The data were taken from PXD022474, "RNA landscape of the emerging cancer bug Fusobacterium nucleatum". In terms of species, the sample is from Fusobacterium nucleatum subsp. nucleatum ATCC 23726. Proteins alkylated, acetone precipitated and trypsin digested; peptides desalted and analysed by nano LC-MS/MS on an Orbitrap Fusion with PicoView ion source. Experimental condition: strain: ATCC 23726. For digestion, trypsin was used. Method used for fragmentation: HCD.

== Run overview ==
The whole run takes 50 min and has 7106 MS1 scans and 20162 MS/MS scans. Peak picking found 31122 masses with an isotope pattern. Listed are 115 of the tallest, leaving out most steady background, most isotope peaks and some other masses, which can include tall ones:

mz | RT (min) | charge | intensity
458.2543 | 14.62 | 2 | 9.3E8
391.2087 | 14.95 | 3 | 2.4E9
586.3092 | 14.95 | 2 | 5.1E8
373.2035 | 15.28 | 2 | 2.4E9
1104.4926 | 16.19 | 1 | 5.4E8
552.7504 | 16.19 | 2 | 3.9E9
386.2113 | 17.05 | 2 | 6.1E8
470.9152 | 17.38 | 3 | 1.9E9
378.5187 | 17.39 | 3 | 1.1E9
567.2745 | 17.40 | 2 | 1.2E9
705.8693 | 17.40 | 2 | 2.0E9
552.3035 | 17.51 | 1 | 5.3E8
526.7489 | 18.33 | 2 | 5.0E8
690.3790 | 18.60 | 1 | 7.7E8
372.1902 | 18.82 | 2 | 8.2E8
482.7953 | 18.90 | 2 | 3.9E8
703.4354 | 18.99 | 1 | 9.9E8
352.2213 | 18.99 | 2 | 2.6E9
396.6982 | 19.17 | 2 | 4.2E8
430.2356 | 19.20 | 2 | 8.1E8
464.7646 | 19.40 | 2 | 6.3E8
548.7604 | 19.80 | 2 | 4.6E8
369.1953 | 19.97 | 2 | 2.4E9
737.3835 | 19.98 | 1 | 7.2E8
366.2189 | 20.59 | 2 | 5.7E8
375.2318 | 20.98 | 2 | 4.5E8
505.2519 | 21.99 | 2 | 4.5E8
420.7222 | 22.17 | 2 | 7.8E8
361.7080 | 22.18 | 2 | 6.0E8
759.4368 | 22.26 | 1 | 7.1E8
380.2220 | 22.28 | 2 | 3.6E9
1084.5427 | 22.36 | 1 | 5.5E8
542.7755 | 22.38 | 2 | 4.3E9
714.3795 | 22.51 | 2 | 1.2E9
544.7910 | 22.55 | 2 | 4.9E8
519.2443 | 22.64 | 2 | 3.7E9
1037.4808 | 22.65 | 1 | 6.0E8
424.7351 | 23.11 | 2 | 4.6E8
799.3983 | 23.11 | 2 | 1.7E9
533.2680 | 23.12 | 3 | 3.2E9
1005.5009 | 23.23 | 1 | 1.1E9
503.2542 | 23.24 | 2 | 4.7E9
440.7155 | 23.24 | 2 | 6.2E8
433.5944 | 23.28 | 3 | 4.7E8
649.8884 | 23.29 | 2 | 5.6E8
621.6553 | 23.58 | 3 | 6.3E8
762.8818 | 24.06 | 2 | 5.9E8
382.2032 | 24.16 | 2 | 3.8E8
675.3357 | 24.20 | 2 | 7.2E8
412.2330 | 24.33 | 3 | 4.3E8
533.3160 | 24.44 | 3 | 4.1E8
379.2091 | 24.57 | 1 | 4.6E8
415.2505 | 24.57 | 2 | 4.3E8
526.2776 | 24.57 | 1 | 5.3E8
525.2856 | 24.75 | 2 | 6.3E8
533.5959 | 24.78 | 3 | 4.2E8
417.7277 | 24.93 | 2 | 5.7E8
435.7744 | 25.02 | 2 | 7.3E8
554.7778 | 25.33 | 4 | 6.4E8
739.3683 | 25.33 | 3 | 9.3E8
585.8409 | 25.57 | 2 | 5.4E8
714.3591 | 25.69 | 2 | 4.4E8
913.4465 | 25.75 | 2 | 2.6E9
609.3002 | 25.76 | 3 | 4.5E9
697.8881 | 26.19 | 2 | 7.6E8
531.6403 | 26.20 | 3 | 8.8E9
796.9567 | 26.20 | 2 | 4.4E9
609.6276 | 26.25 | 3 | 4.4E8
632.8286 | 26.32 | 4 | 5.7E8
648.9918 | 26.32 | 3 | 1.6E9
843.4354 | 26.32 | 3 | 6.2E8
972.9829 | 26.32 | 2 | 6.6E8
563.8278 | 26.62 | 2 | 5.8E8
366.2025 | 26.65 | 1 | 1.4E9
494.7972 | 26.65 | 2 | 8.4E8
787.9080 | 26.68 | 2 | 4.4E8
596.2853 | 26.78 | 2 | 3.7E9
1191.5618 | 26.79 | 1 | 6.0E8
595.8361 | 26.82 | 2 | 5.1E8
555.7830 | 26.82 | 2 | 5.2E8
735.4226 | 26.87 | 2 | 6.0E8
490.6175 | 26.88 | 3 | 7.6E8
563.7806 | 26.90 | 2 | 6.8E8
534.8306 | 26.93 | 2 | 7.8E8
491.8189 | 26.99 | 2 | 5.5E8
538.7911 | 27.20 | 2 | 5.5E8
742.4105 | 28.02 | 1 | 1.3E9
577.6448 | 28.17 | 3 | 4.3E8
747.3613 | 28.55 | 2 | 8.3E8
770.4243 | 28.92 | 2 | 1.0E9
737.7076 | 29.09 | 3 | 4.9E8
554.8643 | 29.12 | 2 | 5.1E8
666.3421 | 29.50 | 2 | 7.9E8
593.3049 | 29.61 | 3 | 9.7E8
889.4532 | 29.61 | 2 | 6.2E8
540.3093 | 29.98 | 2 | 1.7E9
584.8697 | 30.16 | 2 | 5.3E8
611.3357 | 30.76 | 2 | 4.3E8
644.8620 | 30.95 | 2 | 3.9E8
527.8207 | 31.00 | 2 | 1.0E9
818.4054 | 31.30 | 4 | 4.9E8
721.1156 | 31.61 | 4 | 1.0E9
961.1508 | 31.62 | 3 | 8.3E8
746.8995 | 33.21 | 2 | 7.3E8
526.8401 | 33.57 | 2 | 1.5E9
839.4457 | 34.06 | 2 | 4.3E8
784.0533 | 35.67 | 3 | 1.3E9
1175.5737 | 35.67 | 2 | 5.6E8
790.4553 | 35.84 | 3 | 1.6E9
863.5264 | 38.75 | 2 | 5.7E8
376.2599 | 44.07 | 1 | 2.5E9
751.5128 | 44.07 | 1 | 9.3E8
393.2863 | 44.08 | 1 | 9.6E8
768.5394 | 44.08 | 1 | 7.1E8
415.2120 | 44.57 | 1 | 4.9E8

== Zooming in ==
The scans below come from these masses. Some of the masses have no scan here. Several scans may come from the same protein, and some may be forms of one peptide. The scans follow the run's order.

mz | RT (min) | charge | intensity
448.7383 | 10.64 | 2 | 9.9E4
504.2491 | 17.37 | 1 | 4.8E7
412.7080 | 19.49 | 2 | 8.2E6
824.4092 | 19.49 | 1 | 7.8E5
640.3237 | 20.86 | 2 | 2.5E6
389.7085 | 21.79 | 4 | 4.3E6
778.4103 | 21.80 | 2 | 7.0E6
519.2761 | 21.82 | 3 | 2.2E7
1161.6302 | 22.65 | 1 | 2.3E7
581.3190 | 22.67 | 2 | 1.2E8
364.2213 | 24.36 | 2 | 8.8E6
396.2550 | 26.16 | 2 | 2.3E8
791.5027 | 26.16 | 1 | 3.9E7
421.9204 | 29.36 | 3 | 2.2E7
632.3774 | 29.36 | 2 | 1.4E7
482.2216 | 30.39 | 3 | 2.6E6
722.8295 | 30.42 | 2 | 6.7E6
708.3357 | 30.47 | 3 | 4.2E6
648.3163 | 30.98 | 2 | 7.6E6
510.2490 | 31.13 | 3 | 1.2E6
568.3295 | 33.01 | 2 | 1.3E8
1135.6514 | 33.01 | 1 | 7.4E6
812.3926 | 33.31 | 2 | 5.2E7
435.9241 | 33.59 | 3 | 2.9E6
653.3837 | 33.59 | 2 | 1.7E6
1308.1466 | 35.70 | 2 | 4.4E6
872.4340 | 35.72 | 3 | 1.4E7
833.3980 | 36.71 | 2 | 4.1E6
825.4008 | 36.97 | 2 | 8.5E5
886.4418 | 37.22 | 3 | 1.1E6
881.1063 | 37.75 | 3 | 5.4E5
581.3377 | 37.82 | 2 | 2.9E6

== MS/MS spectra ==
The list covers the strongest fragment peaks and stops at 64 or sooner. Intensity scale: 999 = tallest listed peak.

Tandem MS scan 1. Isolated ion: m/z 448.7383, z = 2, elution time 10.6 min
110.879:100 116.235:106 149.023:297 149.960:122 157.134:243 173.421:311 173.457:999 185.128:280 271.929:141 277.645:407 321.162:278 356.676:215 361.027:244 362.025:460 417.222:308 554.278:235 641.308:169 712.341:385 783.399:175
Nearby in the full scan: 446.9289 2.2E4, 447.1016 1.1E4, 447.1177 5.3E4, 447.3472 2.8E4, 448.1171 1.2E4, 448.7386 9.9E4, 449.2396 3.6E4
Peak labels:
  417.222 y3 +QNR
  554.278 y4 +H
  277.645 y4(2+)
  641.308 y5 +S
  321.162 y5(2+)
  712.341 y6 +A
  356.676 y6(2+)
  783.399 y7 +A
  185.128 b2 +LA
  157.134 a2
Interpretation: LAASHQNR (0.99)

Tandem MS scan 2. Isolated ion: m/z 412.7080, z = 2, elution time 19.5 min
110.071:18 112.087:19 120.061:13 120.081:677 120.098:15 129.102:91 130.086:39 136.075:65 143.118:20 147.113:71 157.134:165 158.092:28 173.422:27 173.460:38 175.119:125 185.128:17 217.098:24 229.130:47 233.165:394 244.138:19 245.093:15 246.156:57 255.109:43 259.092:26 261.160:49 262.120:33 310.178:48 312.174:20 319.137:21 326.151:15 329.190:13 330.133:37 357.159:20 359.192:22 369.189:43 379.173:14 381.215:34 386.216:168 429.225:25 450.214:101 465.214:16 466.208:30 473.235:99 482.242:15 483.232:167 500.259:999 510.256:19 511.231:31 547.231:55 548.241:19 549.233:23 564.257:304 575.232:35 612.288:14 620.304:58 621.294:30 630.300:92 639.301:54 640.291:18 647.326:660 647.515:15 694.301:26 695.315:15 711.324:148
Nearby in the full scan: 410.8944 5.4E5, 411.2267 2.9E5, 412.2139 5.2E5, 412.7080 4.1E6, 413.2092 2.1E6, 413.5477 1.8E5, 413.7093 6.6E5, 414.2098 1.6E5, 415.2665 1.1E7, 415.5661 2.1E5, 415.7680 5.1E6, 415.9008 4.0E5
Peak labels:
  175.119 y1 +R
  246.156 y2 +A
  450.214 y4 +GM[Oxidation]
  564.257 y5 +N
  711.324 y6 +F
  261.160 b2 +IF
  158.092 y1-17
  229.130 y2-17
  386.216 y4-64
  217.098 y4-17(2+)
  500.259 y5-64
  547.231 y5-17
  647.326 y6-64
  694.301 y6-17
  233.165 a2
  112.087 immonium R-17
  120.081 immonium F
Interpretation: IFNGM[Oxidation]AR (0.99)

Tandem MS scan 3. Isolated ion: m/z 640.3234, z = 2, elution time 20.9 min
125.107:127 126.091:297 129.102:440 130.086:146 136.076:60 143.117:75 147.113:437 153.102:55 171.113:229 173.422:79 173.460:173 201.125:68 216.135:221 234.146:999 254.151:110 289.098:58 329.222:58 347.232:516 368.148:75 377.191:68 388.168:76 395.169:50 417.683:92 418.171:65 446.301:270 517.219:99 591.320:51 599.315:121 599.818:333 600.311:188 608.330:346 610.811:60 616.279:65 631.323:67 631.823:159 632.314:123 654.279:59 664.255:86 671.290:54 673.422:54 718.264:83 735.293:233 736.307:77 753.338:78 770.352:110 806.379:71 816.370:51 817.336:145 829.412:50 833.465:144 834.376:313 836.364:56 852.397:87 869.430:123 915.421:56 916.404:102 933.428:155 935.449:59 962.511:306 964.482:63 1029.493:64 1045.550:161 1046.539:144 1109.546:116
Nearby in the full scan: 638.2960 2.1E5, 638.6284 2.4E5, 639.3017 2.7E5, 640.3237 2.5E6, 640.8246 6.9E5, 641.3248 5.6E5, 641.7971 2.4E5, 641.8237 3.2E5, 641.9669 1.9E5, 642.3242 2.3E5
Peak labels:
  147.113 y1 +K
  234.146 y2 +S
  347.232 y3 +L
  446.301 y4 +V
  673.422 y6 +QV
  833.465 y7 +C[Carbamidomethyl]
  962.511 y8 +E
  1109.546 y9 +M[Oxidation]
  171.113 b1 +[Acetyl]-K
  735.293 b5
  368.148 b5(2+)
  417.683 b6(2+) +V
  933.428 b7 +V
  129.102 y1-18
  130.086 y1-17
  216.135 y2-18
  329.222 y3-18
  1045.550 y9-64
  254.151 b2-64
  671.290 b5-64
  718.264 b5-17
  817.336 b6-17
  869.430 b7-64
  915.421 b7-18
  916.404 b7-17
  1029.493 b8-17
  143.117 a1
  608.330 parent-64(2+)
  631.323 parent-18(2+)
  631.823 parent-17(2+)
  201.125 int. LS
  289.098 int. C[Carbamidomethyl]Q
  388.168 int. C[Carbamidomethyl]QV
Interpretation: [Acetyl]-KM[Oxidation]EC[Carbamidomethyl]QVVLSK (0.90)

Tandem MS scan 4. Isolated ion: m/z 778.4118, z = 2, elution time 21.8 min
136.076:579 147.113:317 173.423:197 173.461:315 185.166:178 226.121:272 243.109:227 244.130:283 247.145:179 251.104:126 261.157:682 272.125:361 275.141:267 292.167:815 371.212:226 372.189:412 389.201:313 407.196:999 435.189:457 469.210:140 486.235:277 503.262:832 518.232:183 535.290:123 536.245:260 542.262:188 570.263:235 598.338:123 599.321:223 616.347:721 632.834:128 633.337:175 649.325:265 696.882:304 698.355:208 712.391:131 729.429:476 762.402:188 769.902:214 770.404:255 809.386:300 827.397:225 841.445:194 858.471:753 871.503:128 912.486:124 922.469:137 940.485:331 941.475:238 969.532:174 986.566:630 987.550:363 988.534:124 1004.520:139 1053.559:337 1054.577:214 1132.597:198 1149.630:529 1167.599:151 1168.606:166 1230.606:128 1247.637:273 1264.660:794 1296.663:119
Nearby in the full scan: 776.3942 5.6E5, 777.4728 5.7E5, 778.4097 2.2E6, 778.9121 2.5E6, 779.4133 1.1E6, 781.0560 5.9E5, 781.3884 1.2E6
Peak labels:
  147.113 y1 +K
  261.157 y2 +N
  503.262 y4 +NQ
  616.347 y5 +L
  729.429 y6 +I
  858.471 y7 +E
  986.566 y8 +K
  1149.630 y9 +Y
  1264.660 y10 +D
  632.834 y10(2+)
  696.882 y11(2+) +K
  292.167 b2 +YK
  407.196 b3 +D
  570.263 b4 +Y
  698.355 b5 +K
  827.397 b6 +E
  940.485 b7 +I
  1053.559 b8 +L
  1167.599 b9 +N
  244.130 y2-17
  372.189 y3-17
  486.235 y4-17
  599.321 y5-17
  841.445 y7-17
  969.532 y8-17
  1132.597 y9-17
  1247.637 y10-17
  275.141 b2-17
  809.386 b6-18
  922.469 b7-18
  542.262 a4
  912.486 a7
  769.902 parent-17(2+)
  243.109 int. NQ
  535.290 int. KDYK
  136.076 immonium Y
  633.337 y10(2+) 13C
  770.404 parent-17(2+) 13C
  1168.606 b9 13C
Interpretation: YKDYKEILNQNK (0.99)

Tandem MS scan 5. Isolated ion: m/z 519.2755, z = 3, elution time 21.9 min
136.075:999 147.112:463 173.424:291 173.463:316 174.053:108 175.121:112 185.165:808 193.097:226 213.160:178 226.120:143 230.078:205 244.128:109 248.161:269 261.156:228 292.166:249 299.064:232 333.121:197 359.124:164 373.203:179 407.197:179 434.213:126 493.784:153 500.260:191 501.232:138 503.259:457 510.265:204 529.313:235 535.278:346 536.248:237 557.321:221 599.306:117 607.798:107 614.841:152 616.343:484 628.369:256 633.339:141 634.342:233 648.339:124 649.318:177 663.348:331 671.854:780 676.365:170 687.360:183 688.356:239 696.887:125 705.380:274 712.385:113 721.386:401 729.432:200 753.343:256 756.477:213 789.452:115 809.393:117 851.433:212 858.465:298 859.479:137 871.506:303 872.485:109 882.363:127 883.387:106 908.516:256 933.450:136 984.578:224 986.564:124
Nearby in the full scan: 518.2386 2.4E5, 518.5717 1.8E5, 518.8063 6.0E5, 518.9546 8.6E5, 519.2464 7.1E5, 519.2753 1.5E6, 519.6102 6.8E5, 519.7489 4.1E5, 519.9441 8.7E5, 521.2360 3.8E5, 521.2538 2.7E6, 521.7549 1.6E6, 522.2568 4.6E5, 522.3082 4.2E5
The same neutral mass as scan 4, at another charge and at about the same time. Recurring here: that scan's y1, y2, y4, y5, y6, y7, y8 and y11(2+).
Peak labels:
  147.112 y1 +K
  261.156 y2 +N
  503.259 y4 +NQ
  616.343 y5 +L
  729.432 y6 +I
  858.465 y7 +E
  986.564 y8 +K
  493.784 y8(2+)
  696.887 y11(2+) +KDY
  292.166 b2 +YK
  407.197 b3 +D
  648.339 b10(2+)
  244.128 y2-17
  599.306 y5-17
  712.385 y6-17
  688.356 y11-17(2+)
  809.393 b6-18
  136.075 immonium Y
Interpretation: YKDYKEILNQNK (0.99)

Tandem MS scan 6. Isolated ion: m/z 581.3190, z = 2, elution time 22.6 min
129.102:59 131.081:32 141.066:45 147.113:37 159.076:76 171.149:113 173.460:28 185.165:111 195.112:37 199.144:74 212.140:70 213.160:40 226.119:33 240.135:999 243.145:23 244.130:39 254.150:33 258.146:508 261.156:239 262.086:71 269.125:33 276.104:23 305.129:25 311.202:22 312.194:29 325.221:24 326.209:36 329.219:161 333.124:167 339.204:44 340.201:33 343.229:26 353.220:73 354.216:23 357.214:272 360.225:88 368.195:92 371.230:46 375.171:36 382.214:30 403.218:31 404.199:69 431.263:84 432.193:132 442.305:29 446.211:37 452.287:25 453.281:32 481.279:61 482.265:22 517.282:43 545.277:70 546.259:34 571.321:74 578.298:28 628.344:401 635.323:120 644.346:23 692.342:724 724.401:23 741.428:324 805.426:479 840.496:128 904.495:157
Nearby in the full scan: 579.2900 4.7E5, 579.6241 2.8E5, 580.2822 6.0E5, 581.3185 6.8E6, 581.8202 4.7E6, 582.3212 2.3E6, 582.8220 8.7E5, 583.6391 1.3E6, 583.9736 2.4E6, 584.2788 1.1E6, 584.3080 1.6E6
Peak labels:
  147.113 y1 +K
  261.156 y2 +N
  360.225 y3 +V
  431.263 y4 +A
  578.298 y5 +M[Oxidation]
  635.323 y6 +G
  692.342 y7 +G
  805.426 y8 +I
  403.218 y8(2+)
  904.495 y9 +V
  159.076 b2 +GT
  258.146 b3 +V
  357.214 b4 +V
  129.102 y1-18
  243.145 y2-18
  244.130 y2-17
  571.321 y6-64
  628.344 y7-64
  741.428 y8-64
  840.496 y9-64
  141.066 b2-18
  240.135 b3-18
  339.204 b4-18
  452.287 b5-18
  131.081 a2
  329.219 a4
  171.149 int. VV-28
  185.165 int. VI-28
  199.144 int. VV
  213.160 int. VI
  262.086 int. GGM[Oxidation]
  276.104 int. GM[Oxidation]A
  333.124 int. GGM[Oxidation]A
  375.171 int. IGGM[Oxidation]
  432.193 int. M[Oxidation]AVN
Interpretation: GTVVIGGM[Oxidation]AVNK (0.99)

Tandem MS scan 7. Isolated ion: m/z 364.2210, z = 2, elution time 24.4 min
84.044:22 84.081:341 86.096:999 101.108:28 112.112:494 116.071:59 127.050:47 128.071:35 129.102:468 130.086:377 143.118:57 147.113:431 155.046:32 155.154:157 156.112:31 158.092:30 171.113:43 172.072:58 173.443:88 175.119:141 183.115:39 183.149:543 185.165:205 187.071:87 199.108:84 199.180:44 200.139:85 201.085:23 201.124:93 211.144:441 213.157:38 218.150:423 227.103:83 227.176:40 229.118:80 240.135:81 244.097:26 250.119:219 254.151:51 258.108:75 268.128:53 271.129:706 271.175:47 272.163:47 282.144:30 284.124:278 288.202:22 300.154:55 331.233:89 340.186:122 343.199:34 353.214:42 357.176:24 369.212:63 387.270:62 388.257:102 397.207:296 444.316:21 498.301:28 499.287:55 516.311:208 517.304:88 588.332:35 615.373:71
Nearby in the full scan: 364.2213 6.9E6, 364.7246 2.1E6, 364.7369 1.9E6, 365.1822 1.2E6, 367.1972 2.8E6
Peak labels:
  147.113 y1 +K
  218.150 y2 +A
  331.233 y3 +I
  388.257 y4 +G
  517.304 y5 +E
  588.332 y6 +A
  211.144 b2 +[Delta:H(2)C(2)]-IA
  340.186 b3 +E
  397.207 b4 +G
  129.102 y1-18
  130.086 y1-17
  200.139 y2-18
  201.124 y2-17
  499.287 y5-18
  112.112 a1
  183.149 a2
  369.212 a4
  143.118 int. GI-28
  171.113 int. GI
  187.071 int. EG
  201.085 int. AE
  258.108 int. AEG
  282.144 int. EGI-18
  300.154 int. EGI
  84.044 immonium E-18
  84.081 immonium K-17
  86.096 immonium L/I
  101.108 immonium K
Interpretation: [Delta:H(2)C(2)]-IAEGIAK (0.90)

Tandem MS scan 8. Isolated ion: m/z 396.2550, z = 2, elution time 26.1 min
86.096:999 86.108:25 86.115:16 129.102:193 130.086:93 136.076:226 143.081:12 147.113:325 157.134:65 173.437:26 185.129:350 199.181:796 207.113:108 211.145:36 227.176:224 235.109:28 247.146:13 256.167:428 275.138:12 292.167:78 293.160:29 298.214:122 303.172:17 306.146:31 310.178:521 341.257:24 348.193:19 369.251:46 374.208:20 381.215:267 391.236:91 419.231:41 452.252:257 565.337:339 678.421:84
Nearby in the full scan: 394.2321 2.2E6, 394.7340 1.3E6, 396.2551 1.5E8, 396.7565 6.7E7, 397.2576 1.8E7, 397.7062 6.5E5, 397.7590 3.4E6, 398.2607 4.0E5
Peak labels:
  147.113 y1 +K
  310.178 y2 +Y
  381.215 y3 +A
  452.252 y4 +A
  565.337 y5 +L
  678.421 y6 +I
  227.176 b2 +II
  129.102 y1-18
  130.086 y1-17
  292.167 y2-18
  199.181 a2
  143.081 int. AA
  157.134 int. LA-28
  185.129 int. LA
  207.113 int. AY-28
  235.109 int. AY
  256.167 int. LAA
  298.214 int. ILA
  306.146 int. AAY
  369.251 int. ILAA
  419.231 int. LAAY
  86.096 immonium L/I
  136.076 immonium Y
Interpretation: IILAAYK (0.99)

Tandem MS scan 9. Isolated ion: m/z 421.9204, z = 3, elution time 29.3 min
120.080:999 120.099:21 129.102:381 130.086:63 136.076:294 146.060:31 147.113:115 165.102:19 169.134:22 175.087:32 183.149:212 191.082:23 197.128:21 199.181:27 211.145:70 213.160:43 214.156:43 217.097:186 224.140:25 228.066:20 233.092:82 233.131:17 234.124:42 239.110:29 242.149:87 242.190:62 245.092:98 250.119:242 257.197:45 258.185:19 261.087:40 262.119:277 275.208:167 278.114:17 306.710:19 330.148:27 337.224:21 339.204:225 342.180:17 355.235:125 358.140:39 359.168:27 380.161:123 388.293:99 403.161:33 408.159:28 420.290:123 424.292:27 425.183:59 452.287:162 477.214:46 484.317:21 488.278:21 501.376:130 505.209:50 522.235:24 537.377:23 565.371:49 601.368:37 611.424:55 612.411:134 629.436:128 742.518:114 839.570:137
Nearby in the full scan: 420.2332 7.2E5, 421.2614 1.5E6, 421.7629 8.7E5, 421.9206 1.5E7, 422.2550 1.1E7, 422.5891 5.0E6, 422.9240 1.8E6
Peak labels:
  147.113 y1 +K
  275.208 y2 +K
  388.293 y3 +L
  501.376 y4 +L
  629.436 y5 +Q
  742.518 y6 +I
  839.570 y7 +P
  420.290 y7(2+)
  262.119 b2 +FN
  425.183 b3 +Y
  522.235 b4 +P
  129.102 y1-18
  130.086 y1-17
  257.197 y2-18
  612.411 y5-17
  306.710 y5-17(2+)
  245.092 b2-17
  408.159 b3-17
  505.209 b4-17
  234.124 a2
  183.149 int. PI-28
  211.145 int. PI
  214.156 int. IQ-28
  242.149 int. IQ
  250.119 int. NY-28
  278.114 int. NY
  339.204 int. PIQ
  355.235 int. IQL
  452.287 int. PIQL
  565.371 int. PIQLL
  120.080 immonium F
  136.076 immonium Y
Interpretation: FNYPIQLLKK (0.99)

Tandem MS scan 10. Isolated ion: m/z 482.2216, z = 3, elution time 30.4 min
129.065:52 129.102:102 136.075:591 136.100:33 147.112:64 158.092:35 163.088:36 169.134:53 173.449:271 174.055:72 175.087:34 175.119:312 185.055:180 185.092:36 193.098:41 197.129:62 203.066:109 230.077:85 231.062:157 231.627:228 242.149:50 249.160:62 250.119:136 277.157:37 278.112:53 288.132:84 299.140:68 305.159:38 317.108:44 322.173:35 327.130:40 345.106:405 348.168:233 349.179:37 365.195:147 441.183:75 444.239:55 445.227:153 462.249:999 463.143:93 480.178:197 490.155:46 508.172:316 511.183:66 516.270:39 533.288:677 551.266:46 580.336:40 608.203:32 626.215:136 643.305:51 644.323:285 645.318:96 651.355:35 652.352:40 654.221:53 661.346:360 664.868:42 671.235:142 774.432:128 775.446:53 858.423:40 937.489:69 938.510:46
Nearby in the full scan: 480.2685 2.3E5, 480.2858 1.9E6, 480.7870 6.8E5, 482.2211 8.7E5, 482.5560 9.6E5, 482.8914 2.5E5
Peak labels:
  175.119 y1 +R
  365.195 y2 +W[Trp->Kynurenin]
  462.249 y3 +P
  231.627 y3(2+)
  533.288 y4 +A
  661.346 y5 +Q
  774.432 y6 +L
  937.489 y7 +Y
  231.062 b2 +DD
  345.106 b3 +N
  508.172 b4 +Y
  671.235 b5 +Y
  158.092 y1-17
  348.168 y2-17
  444.239 y3-18
  445.227 y3-17
  644.323 y5-17
  490.155 b4-18
  203.066 a2
  317.108 a3
  480.178 a4
  230.077 int. DN
  242.149 int. LQ
  249.160 int. YL-28
  250.119 int. NY-28
  277.157 int. YL
  278.112 int. NY
  441.183 int. NYY
  136.075 immonium Y
Interpretation: DDNYYLQAPW[Trp->Kynurenin]R (0.90)

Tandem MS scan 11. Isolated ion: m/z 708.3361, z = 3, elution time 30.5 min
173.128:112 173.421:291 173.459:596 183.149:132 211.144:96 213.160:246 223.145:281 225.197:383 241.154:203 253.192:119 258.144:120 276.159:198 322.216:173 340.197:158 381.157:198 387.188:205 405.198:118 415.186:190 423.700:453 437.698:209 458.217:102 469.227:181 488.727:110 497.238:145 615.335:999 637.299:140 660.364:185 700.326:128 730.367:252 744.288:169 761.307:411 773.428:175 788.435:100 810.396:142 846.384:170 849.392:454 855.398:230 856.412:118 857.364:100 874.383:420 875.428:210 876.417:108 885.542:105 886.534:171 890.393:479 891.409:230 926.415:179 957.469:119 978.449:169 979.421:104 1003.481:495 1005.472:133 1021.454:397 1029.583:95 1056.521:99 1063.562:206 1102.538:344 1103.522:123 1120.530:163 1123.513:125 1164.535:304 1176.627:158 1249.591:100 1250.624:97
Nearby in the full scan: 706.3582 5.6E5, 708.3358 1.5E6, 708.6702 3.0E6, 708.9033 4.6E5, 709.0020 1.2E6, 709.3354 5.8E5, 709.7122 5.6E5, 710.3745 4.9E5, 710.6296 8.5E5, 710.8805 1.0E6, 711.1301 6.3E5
Peak labels:
  276.159 y2 +EK
  405.198 y3 +E
  615.335 y5 +PI
  730.367 y6 +D
  890.393 y7 +C[Carbamidomethyl]
  1003.481 y8 +L
  1102.538 y9 +V
  1249.591 y10 +F
  761.307 b6
  381.157 b6(2+)
  874.383 b7 +L
  437.698 b7(2+)
  1021.454 b8 +F
  1120.530 b9 +V
  258.144 y2-18
  387.188 y3-18
  744.288 b6-17
  857.364 b7-17
  1056.521 b9-64
Interpretation: NNDRM[Oxidation]NLFVLC[Carbamidomethyl]DPIEEK (0.99)

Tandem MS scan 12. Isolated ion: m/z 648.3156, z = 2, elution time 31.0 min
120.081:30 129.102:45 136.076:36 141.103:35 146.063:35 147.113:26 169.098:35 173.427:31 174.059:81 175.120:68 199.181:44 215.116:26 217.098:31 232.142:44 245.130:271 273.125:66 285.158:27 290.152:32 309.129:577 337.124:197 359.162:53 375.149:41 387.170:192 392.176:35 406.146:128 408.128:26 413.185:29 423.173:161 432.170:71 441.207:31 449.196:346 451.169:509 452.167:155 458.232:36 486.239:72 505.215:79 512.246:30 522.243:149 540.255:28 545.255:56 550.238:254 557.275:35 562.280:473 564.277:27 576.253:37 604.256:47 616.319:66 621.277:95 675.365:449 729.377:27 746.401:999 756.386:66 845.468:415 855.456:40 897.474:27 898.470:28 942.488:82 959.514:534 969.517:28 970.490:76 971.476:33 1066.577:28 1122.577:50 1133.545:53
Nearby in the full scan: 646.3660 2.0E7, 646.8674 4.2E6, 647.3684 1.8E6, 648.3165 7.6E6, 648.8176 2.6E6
Peak labels:
  175.120 y1 +R
  232.142 y2 +G
  392.176 y3 +C[Carbamidomethyl]
  449.196 y4 +G
  562.280 y5 +I
  675.365 y6 +I
  746.401 y7 +A
  845.468 y8 +V
  959.514 y9 +N
  1122.577 y10 +Y
  174.059 b1 +[Acetyl]-M
  337.124 b2 +Y
  451.169 b3 +N
  550.238 b4 +V
  621.277 b5 +A
  215.116 y2-17
  375.149 y3-17
  432.170 y4-17
  545.255 y5-17
  729.377 y7-17
  942.488 y9-17
  146.063 a1
  309.129 a2
  423.173 a3
  522.243 a4
  285.158 int. NVA
  136.076 immonium Y
Interpretation: [Acetyl]-MYNVAIIGC[Carbamidomethyl]GR (0.99)

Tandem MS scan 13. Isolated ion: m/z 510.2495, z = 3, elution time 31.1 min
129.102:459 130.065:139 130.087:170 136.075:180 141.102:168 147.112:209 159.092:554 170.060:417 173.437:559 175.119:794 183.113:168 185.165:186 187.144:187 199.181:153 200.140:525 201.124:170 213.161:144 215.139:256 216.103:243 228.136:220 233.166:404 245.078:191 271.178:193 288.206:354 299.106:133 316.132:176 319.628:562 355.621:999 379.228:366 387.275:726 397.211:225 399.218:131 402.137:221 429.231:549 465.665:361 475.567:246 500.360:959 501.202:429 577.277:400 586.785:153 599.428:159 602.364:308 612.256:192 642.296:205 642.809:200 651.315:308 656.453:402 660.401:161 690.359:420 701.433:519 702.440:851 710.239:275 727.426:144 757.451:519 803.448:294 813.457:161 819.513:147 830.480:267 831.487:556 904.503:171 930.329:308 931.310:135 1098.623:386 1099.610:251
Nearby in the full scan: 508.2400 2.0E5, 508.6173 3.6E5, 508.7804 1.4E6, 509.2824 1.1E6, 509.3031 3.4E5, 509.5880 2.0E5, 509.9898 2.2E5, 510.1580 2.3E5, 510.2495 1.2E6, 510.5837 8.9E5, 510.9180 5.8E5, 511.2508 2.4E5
Peak labels:
  175.119 y1 +R
  288.206 y2 +I
  387.275 y3 +V
  500.360 y4 +I
  599.428 y5 +V
  656.453 y6 +G
  819.513 y7 +Y
  586.785 y10(2+) +AED[Cation:Ca]
  651.315 y11(2+) +E
  228.136 b2 +NI
  710.239 b6
  930.329 b8 +YG
  271.178 y2-17
  642.296 y11-18(2+)
  642.809 y11-17(2+)
  200.140 a2
  136.075 immonium Y
Interpretation: NIEAEDYGVIVIR with a calcium ion in place of two protons (+37.947 Da) (unlocalised) (0.90)

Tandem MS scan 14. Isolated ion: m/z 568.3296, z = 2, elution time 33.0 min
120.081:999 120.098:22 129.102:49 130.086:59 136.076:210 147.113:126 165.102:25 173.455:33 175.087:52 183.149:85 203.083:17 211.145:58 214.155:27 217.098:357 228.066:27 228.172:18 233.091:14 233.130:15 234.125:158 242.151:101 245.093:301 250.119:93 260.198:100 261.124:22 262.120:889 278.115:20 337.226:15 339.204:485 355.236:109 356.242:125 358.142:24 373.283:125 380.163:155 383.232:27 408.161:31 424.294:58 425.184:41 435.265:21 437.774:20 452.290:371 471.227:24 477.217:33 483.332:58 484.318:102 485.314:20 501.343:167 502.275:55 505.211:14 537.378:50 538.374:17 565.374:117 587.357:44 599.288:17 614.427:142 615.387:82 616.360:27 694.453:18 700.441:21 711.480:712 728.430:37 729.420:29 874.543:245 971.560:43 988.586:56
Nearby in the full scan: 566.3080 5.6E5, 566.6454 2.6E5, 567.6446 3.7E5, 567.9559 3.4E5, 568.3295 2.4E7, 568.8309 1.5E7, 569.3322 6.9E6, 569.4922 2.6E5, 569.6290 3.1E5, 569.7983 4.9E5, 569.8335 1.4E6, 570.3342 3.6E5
Compared with scan 9, this peptide measures about 128.09 Da lighter. Shared peaks include that scan's b2, b3 and y1. Moved by the same mass: that scan's y3 to 260.198 (y2 here), y4 to 373.283 (y3 here), y5 to 501.343 (y4 here), y6 to 614.427 (y5 here), y7 to 711.480 (y6 here).
Peak labels:
  147.113 y1 +K
  260.198 y2 +L
  373.283 y3 +L
  501.343 y4 +Q
  614.427 y5 +I
  711.480 y6 +P
  356.242 y6(2+)
  874.543 y7 +Y
  437.774 y7(2+)
  988.586 y8 +N
  262.120 b2 +FN
  425.184 b3 +Y
  129.102 y1-18
  130.086 y1-17
  483.332 y4-18
  484.318 y4-17
  694.453 y6-17
  971.560 y8-17
  245.093 b2-17
  408.161 b3-17
  505.211 b4-17
  234.125 a2
  183.149 int. PI-28
  211.145 int. PI
  214.155 int. IQ-28
  233.130 int. YP-28
  242.151 int. IQ
  250.119 int. NY-28
  261.124 int. YP
  278.115 int. NY
  339.204 int. PIQ
  355.236 int. IQL
  452.290 int. PIQL
  565.374 int. PIQLL
  120.081 immonium F
  136.076 immonium Y
Interpretation: FNYPIQLLK (0.99)

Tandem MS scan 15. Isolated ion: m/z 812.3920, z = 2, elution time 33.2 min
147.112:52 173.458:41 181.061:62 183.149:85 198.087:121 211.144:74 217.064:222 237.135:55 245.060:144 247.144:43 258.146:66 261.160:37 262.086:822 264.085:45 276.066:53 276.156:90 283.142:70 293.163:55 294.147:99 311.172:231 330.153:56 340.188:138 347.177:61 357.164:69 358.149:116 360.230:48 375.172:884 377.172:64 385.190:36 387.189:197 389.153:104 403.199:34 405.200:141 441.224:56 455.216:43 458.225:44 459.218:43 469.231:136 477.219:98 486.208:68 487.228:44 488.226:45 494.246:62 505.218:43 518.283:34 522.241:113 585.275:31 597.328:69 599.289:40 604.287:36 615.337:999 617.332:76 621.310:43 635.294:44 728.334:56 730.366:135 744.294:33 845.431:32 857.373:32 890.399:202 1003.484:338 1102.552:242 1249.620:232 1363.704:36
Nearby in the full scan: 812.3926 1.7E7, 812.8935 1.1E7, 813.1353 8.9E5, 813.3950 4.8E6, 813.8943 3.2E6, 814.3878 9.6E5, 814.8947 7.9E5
Compared with scan 11, the neutral mass is about 499.22 Da lighter. Shared peaks include that scan's y2, y3, y5, y6, y7, y8 and y9. Shifted by that mass: that scan's b6 to 262.086 (b2 here), b7 to 375.172 (b3 here), b8 to 522.241 (b4 here), b9 to 621.310 (b5 here).
Peak labels:
  147.112 y1 +K
  276.156 y2 +E
  405.200 y3 +E
  518.283 y4 +I
  615.337 y5 +P
  730.366 y6 +D
  890.399 y7 +C[Carbamidomethyl]
  1003.484 y8 +L
  1102.552 y9 +V
  1249.620 y10 +F
  262.086 b2 +M[Oxidation]N
  375.172 b3 +L
  522.241 b4 +F
  621.310 b5 +V
  258.146 y2-18
  387.189 y3-18
  597.328 y5-18
  198.087 b2-64
  245.060 b2-17
  311.172 b3-64
  357.164 b3-18
  358.149 b3-17
  505.218 b4-17
  604.287 b5-17
  347.177 a3
  494.246 a4
  183.149 int. PI-28
  211.144 int. PI
  247.144 int. FV
  261.160 int. LF
  276.066 int. C[Carbamidomethyl]D
  340.188 int. PIE
  360.230 int. LFV
  389.153 int. LC[Carbamidomethyl]D
  455.216 int. DPIE
  469.231 int. PIEE
Interpretation: M[Oxidation]NLFVLC[Carbamidomethyl]DPIEEK (0.99)

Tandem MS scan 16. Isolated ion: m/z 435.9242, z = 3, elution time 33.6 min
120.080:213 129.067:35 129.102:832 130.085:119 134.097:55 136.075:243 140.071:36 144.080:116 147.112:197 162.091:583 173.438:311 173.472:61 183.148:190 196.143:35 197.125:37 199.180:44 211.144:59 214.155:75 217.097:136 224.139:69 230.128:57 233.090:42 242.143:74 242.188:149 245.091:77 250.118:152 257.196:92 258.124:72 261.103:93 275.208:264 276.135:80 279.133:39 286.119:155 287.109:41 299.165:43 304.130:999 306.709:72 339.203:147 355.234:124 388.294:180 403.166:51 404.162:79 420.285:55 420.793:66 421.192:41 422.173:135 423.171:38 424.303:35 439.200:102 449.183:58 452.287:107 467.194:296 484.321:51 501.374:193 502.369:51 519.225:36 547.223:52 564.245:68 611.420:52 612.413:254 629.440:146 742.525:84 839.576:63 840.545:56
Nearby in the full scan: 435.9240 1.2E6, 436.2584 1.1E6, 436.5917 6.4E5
Against scan 9, this peptide measures about 42.01 Da heavier. The peaks in common include scan 9's y1, y2, y3, y4, y5, y6, y7 and y7(2+). Moved by the same mass: that scan's b2 to 304.130, b3 to 467.194, b4 to 564.245.
Peak labels:
  147.112 y1 +K
  275.208 y2 +K
  388.294 y3 +L
  501.374 y4 +L
  629.440 y5 +Q
  742.525 y6 +I
  839.576 y7 +P
  420.285 y7(2+)
  304.130 b2 +[Acetyl]-FN
  467.194 b3 +Y
  564.245 b4 +P
  129.102 y1-18
  130.085 y1-17
  257.196 y2-18
  612.413 y5-17
  306.709 y5-17(2+)
  286.119 b2-18
  449.183 b3-18
  547.223 b4-17
  162.091 a1
  276.135 a2
  439.200 a3
  183.148 int. PI-28
  211.144 int. PI
  242.188 int. LK
  339.203 int. PIQ
  355.234 int. IQL
  452.287 int. PIQL
  120.080 immonium F
  136.075 immonium Y
Interpretation: [Acetyl]-FNYPIQLLKK (0.85)

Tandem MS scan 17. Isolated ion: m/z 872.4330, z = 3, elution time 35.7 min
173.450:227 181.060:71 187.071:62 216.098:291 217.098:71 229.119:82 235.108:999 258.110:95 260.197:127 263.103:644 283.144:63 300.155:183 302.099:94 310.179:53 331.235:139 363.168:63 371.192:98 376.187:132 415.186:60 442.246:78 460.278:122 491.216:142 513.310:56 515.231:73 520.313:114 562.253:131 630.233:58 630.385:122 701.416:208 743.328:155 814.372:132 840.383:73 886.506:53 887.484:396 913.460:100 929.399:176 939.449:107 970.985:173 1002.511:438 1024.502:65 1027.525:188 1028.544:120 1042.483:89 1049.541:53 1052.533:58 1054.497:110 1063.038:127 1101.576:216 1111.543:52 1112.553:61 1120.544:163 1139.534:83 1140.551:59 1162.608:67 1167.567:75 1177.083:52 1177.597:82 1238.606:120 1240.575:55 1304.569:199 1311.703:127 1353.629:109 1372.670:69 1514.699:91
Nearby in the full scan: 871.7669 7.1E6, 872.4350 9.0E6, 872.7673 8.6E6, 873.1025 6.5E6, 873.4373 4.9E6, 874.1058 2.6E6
Peak labels:
  260.197 y2 +IK
  331.235 y3 +A
  460.278 y4 +E
  630.385 y6 +GL
  701.416 y7 +A
  887.484 y9 +GE
  1002.511 y10 +D
  1101.576 y11 +V
  1311.703 y13 +PL
  913.460 y17(2+)
  970.985 y18(2+) +D
  1027.525 y19(2+) +L
  1063.038 y20(2+) +A
  1120.544 y21(2+) +D
  1177.083 y22(2+) +L
  263.103 b2 +DF
  376.187 b3 +L
  491.216 b4 +D
  562.253 b5 +A
  1304.569 b11
  1514.699 b13 +PL
  1111.543 y21-18(2+)
  235.108 a2
  187.071 int. DA
  229.119 int. LD
  258.110 int. GEA
  300.155 int. LDA
  302.099 int. DGE
  371.192 int. EAGL
Interpretation: DFLDALDENRDPLVDGEAGLEAIK (0.99)

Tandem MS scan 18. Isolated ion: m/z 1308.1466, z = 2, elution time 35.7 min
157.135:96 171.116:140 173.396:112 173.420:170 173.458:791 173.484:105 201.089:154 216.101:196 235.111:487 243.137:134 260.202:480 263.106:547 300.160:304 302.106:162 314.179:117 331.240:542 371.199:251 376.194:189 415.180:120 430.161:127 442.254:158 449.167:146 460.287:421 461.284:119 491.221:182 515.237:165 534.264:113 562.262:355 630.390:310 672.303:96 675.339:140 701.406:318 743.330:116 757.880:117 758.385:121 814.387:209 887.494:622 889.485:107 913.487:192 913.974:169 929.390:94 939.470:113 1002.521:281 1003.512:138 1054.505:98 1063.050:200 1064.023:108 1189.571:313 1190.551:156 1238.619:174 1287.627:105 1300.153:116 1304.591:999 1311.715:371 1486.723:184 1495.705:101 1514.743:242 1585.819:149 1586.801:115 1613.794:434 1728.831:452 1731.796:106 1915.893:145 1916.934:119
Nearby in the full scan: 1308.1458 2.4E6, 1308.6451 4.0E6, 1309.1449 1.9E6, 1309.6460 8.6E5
Same neutral mass as scan 17, in a different charge state and at about the same time. The peaks in common include that scan's y2, y3, y4, y6, y9, y10, y13 and y20(2+).
Peak labels:
  260.202 y2 +IK
  331.240 y3 +A
  460.287 y4 +E
  630.390 y6 +GL
  887.494 y9 +GEA
  1002.521 y10 +D
  1311.715 y13 +PLV
  913.487 y17(2+)
  1063.050 y20(2+) +ALD
  263.106 b2 +DF
  376.194 b3 +L
  491.221 b4 +D
  562.262 b5 +A
  675.339 b6 +L
  1189.571 b10
  1304.591 b11 +D
  1514.743 b13 +PL
  757.880 b13(2+)
  1613.794 b14 +V
  1728.831 b15 +D
  235.111 a2
  534.264 a5
  171.116 int. GL
  201.089 int. EA
  243.137 int. LE
  300.160 int. LDA
  371.199 int. EAGL
  758.385 b13(2+) 13C
Interpretation: DFLDALDENRDPLVDGEAGLEAIK (0.99)

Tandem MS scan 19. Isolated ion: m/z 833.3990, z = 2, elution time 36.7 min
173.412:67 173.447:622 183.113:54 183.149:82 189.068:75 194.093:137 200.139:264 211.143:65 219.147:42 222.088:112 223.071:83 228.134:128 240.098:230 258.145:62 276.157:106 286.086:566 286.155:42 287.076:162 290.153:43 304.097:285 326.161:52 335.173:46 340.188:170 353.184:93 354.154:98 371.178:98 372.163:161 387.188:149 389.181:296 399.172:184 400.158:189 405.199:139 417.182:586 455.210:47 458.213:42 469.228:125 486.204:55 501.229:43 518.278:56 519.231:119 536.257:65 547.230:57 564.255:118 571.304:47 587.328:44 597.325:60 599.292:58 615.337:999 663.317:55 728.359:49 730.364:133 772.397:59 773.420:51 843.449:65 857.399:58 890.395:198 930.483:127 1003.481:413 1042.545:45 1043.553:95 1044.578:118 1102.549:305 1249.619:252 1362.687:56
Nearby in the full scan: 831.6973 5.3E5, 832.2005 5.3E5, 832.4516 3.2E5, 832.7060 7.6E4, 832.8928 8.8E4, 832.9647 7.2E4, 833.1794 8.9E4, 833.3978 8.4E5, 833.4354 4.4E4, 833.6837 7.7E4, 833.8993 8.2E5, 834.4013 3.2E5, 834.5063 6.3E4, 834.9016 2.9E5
Compared with scan 15, this peptide measures about 42.01 Da heavier. Recurring here: that scan's y2, y3, y5, y6, y7, y8, y9 and y10. Moved by the same mass: that scan's b2 to 304.097, b3 to 417.182, b4 to 564.255, b5 to 663.317.
Peak labels:
  276.157 y2 +EK
  405.199 y3 +E
  615.337 y5 +PI
  730.364 y6 +D
  890.395 y7 +C[Carbamidomethyl]
  1003.481 y8 +L
  1102.549 y9 +V
  1249.619 y10 +F
  304.097 b2 +[Acetyl]-M[Oxidation]N
  417.182 b3 +L
  564.255 b4 +F
  663.317 b5 +V
  258.145 y2-18
  387.188 y3-18
  597.325 y5-18
  240.098 b2-64
  286.086 b2-18
  353.184 b3-64
  399.172 b3-18
  400.158 b3-17
  547.230 b4-17
  536.257 a4
  183.149 int. PI-28
  200.139 int. NL-28
  211.143 int. PI
  228.134 int. NL
  340.188 int. PIE
  469.228 int. PIEE
  486.204 int. LC[Carbamidomethyl]DP
Interpretation: [Acetyl]-M[Oxidation]NLFVLC[Carbamidomethyl]DPIEEK (0.65)

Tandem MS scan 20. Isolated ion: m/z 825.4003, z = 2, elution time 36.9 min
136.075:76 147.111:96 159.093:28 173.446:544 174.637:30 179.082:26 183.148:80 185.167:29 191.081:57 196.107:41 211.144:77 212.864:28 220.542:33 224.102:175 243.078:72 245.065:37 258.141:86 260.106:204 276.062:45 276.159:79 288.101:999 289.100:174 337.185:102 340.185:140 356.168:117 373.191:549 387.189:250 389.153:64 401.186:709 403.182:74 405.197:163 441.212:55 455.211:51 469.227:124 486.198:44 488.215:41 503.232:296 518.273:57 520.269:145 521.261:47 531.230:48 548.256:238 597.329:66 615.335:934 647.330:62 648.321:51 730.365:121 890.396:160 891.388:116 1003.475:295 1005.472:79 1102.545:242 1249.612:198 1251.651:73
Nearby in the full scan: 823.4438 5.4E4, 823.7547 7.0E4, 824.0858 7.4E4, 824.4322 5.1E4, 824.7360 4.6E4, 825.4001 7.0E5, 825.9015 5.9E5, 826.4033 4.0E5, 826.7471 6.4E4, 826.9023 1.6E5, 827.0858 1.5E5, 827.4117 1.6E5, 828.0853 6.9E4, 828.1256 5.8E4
Relative to scan 15, this peptide measures about 26.02 Da heavier. Recurring here: scan 15's y3, y4, y5, y6, y7, y8, y9 and y10. Shifted by that mass: that scan's b2 to 288.101, b3 to 401.186, b4 to 548.256, b5 to 647.330.
Peak labels:
  147.111 y1 +K
  276.159 y2 +E
  405.197 y3 +E
  518.273 y4 +I
  615.335 y5 +P
  730.365 y6 +D
  890.396 y7 +C[Carbamidomethyl]
  1003.475 y8 +L
  1102.545 y9 +V
  1249.612 y10 +F
  288.101 b2 +[Delta:H(2)C(2)]-M[Oxidation]N
  401.186 b3 +L
  548.256 b4 +F
  647.330 b5 +V
  258.141 y2-18
  387.189 y3-18
  597.329 y5-18
  224.102 b2-64
  337.185 b3-64
  531.230 b4-17
  260.106 a2
  373.191 a3
  183.148 int. PI-28
  211.144 int. PI
  340.185 int. PIE
  455.211 int. DPIE
  469.227 int. PIEE
  486.198 int. LC[Carbamidomethyl]DP
  488.215 int. VLC[Carbamidomethyl]D
Interpretation: [Delta:H(2)C(2)]-M[Oxidation]NLFVLC[Carbamidomethyl]DPIEEK (0.90)

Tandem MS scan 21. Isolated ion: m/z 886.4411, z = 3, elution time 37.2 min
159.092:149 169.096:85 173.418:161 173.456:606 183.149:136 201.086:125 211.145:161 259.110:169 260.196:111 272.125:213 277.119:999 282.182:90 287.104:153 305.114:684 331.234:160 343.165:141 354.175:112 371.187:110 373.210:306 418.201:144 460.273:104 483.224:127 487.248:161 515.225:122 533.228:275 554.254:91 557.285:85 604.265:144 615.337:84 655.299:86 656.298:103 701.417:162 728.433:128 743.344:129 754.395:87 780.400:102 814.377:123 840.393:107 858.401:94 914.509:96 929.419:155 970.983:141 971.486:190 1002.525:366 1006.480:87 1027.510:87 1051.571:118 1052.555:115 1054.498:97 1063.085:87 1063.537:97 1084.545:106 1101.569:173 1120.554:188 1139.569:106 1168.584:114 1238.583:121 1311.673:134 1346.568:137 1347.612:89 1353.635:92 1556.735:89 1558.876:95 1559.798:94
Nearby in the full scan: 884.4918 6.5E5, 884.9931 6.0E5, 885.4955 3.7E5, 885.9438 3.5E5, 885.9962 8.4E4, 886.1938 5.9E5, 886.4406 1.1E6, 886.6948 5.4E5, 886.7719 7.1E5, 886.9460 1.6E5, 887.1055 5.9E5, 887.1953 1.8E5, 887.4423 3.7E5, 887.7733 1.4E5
Compared with scan 18, the neutral mass is about 42.02 Da heavier. Recurring here: scan 18's y2, y3 and y10. Moved by the same mass: scan 18's b13 to 1556.735.
Peak labels:
  260.196 y2 +IK
  331.234 y3 +A
  460.273 y4 +E
  701.417 y7 +AGL
  1002.525 y10 +DGE
  1101.569 y11 +V
  970.983 y18(2+)
  1027.510 y19(2+) +L
  1120.554 y21(2+) +DA
  305.114 b2 +[Acetyl]-DF
  418.201 b3 +L
  533.228 b4 +D
  604.265 b5 +A
  1346.568 b11
  1556.735 b13 +PL
  1084.545 y11-17
  1168.584 y22-17(2+)
  287.104 b2-18
  814.377 b7-18
  277.119 a2
  183.149 int. PL-28
  201.086 int. EA
  211.145 int. PL
  272.125 int. VDG
  971.486 y18(2+) 13C
Interpretation: [Acetyl]-DFLDALDENRDPLVDGEAGLEAIK (0.85)

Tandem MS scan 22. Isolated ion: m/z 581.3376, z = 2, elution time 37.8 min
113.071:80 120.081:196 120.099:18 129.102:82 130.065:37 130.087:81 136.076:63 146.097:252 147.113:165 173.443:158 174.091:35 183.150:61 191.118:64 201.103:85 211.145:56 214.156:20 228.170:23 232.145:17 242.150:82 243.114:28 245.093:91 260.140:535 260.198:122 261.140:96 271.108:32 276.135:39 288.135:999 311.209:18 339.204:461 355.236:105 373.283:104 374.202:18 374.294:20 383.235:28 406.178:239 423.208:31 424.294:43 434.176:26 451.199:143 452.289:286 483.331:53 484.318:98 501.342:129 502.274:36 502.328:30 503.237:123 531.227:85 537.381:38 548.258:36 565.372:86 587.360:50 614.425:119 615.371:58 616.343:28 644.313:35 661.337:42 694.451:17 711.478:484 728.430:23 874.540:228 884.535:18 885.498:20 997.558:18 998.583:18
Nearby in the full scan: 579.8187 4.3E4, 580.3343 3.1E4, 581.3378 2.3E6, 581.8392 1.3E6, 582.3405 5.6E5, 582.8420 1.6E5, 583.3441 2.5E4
Compared with scan 14, this peptide measures about 26.02 Da heavier. Recurring here: that scan's y1, y2, y3, y4, y5, y6 and y7. Shifted by that mass: that scan's b2 to 288.135, b3 to 451.199.
Peak labels:
  147.113 y1 +K
  260.198 y2 +L
  373.283 y3 +L
  501.342 y4 +Q
  614.425 y5 +I
  711.478 y6 +P
  874.540 y7 +Y
  174.091 b1 +[Delta:H(2)C(2)]-F
  288.135 b2 +N
  451.199 b3 +Y
  548.258 b4 +P
  661.337 b5 +I
  129.102 y1-18
  130.087 y1-17
  483.331 y4-18
  484.318 y4-17
  694.451 y6-17
  271.108 b2-17
  434.176 b3-17
  531.227 b4-17
  644.313 b5-17
  997.558 b8-18
  146.097 a1
  260.140 a2
  423.208 a3
  183.150 int. PI-28
  211.145 int. PI
  214.156 int. IQ-28
  242.150 int. IQ
  339.204 int. PIQ
  355.236 int. IQL
  452.289 int. PIQL
  565.372 int. PIQLL
  120.081 immonium F
  136.076 immonium Y
Interpretation: [Delta:H(2)C(2)]-FNYPIQLLK (0.85)

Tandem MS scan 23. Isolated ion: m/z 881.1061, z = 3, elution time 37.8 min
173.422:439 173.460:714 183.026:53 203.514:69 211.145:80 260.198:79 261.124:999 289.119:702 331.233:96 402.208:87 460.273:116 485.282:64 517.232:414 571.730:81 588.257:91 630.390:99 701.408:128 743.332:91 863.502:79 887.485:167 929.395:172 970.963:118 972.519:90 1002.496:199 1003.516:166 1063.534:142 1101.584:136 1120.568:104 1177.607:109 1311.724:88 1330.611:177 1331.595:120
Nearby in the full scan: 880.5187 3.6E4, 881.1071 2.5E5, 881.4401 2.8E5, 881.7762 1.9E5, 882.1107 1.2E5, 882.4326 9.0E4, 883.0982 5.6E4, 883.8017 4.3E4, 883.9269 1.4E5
Relative to scan 18, the neutral mass is about 26.02 Da heavier. Shared peaks include that scan's y2, y3, y6, y9 and y13. Moved by the same mass: scan 18's b2 to 289.119, b3 to 402.208, b4 to 517.232, b11 to 1330.611.
Peak labels:
  260.198 y2 +IK
  331.233 y3 +A
  460.273 y4 +E
  630.390 y6 +GL
  701.408 y7 +A
  887.485 y9 +GE
  1002.496 y10 +D
  1101.584 y11 +V
  1311.724 y13 +PL
  1120.568 y21(2+)
  289.119 b2 +[Delta:H(2)C(2)]-DF
  402.208 b3 +L
  517.232 b4 +D
  588.257 b5 +A
  1330.611 b11
  970.963 b17(2+)
  261.124 a2
  211.145 int. PL
Interpretation: [Delta:H(2)C(2)]-DFLDALDENRDPLVDGEAGLEAIK (0.90)

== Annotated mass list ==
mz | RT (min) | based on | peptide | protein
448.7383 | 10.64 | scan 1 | LAASHQNR | wlbA
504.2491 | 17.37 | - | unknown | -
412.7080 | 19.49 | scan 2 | IFNGM[Oxidation]AR | wlbA
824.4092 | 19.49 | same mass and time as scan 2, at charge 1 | IFNGM[Oxidation]AR | wlbA
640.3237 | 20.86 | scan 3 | [Acetyl]-KM[Oxidation]EC[Carbamidomethyl]QVVLSK | wlbA
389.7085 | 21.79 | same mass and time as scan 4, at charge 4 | YKDYKEILNQNK | wlbA
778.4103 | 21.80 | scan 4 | YKDYKEILNQNK | wlbA
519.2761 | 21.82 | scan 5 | YKDYKEILNQNK | wlbA
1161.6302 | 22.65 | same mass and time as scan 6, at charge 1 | GTVVIGGM[Oxidation]AVNK | wlbA
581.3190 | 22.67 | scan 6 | GTVVIGGM[Oxidation]AVNK | wlbA
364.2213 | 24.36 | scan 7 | [Delta:H(2)C(2)]-IAEGIAK | wlbA
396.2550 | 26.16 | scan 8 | IILAAYK | wlbA
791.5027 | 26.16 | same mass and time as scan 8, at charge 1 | IILAAYK | wlbA
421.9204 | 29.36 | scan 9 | FNYPIQLLKK | wlbA
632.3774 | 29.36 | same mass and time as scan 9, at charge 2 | FNYPIQLLKK | wlbA
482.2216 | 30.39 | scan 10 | DDNYYLQAPW[Trp->Kynurenin]R | wlbA
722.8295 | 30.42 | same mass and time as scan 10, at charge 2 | DDNYYLQAPW[Trp->Kynurenin]R | wlbA
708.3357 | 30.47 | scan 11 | NNDRM[Oxidation]NLFVLC[Carbamidomethyl]DPIEEK | wlbA
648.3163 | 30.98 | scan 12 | [Acetyl]-MYNVAIIGC[Carbamidomethyl]GR | wlbA
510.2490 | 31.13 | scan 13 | NIEAEDYGVIVIR plus a calcium ion in place of two protons (+37.947 Da), site not determined | wlbA
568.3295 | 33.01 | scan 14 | FNYPIQLLK | wlbA
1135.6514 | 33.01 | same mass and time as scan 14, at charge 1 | FNYPIQLLK | wlbA
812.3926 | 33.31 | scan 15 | M[Oxidation]NLFVLC[Carbamidomethyl]DPIEEK | wlbA
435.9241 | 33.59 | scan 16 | [Acetyl]-FNYPIQLLKK | wlbA
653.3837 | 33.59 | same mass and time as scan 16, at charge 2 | [Acetyl]-FNYPIQLLKK | wlbA
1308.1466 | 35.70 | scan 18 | DFLDALDENRDPLVDGEAGLEAIK | wlbA
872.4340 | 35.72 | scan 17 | DFLDALDENRDPLVDGEAGLEAIK | wlbA
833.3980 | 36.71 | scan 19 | [Acetyl]-M[Oxidation]NLFVLC[Carbamidomethyl]DPIEEK (uncertain) | wlbA, if the peptide is right
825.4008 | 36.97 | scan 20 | [Delta:H(2)C(2)]-M[Oxidation]NLFVLC[Carbamidomethyl]DPIEEK | wlbA
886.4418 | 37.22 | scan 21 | [Acetyl]-DFLDALDENRDPLVDGEAGLEAIK | wlbA
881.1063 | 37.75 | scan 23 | [Delta:H(2)C(2)]-DFLDALDENRDPLVDGEAGLEAIK | wlbA
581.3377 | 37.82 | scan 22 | [Delta:H(2)C(2)]-FNYPIQLLK | wlbA

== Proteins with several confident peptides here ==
- Scans 1, 2, 3, 4, 5, 6, 7, 8, 9, 10, 11, 12, 13, 14, 15, 16, 17, 18, 20, 21, 22 and 23: 15 peptides of Oxidoreductase, NAD-binding domain protein (wlbA, D5RFG6). These scans cover residues 1-11, 16-39, 50-71, 125-142, 152-158, 164-174, 216-228, 259-270 and 306-336 of its 359 residues. Scan 19 may belong here too.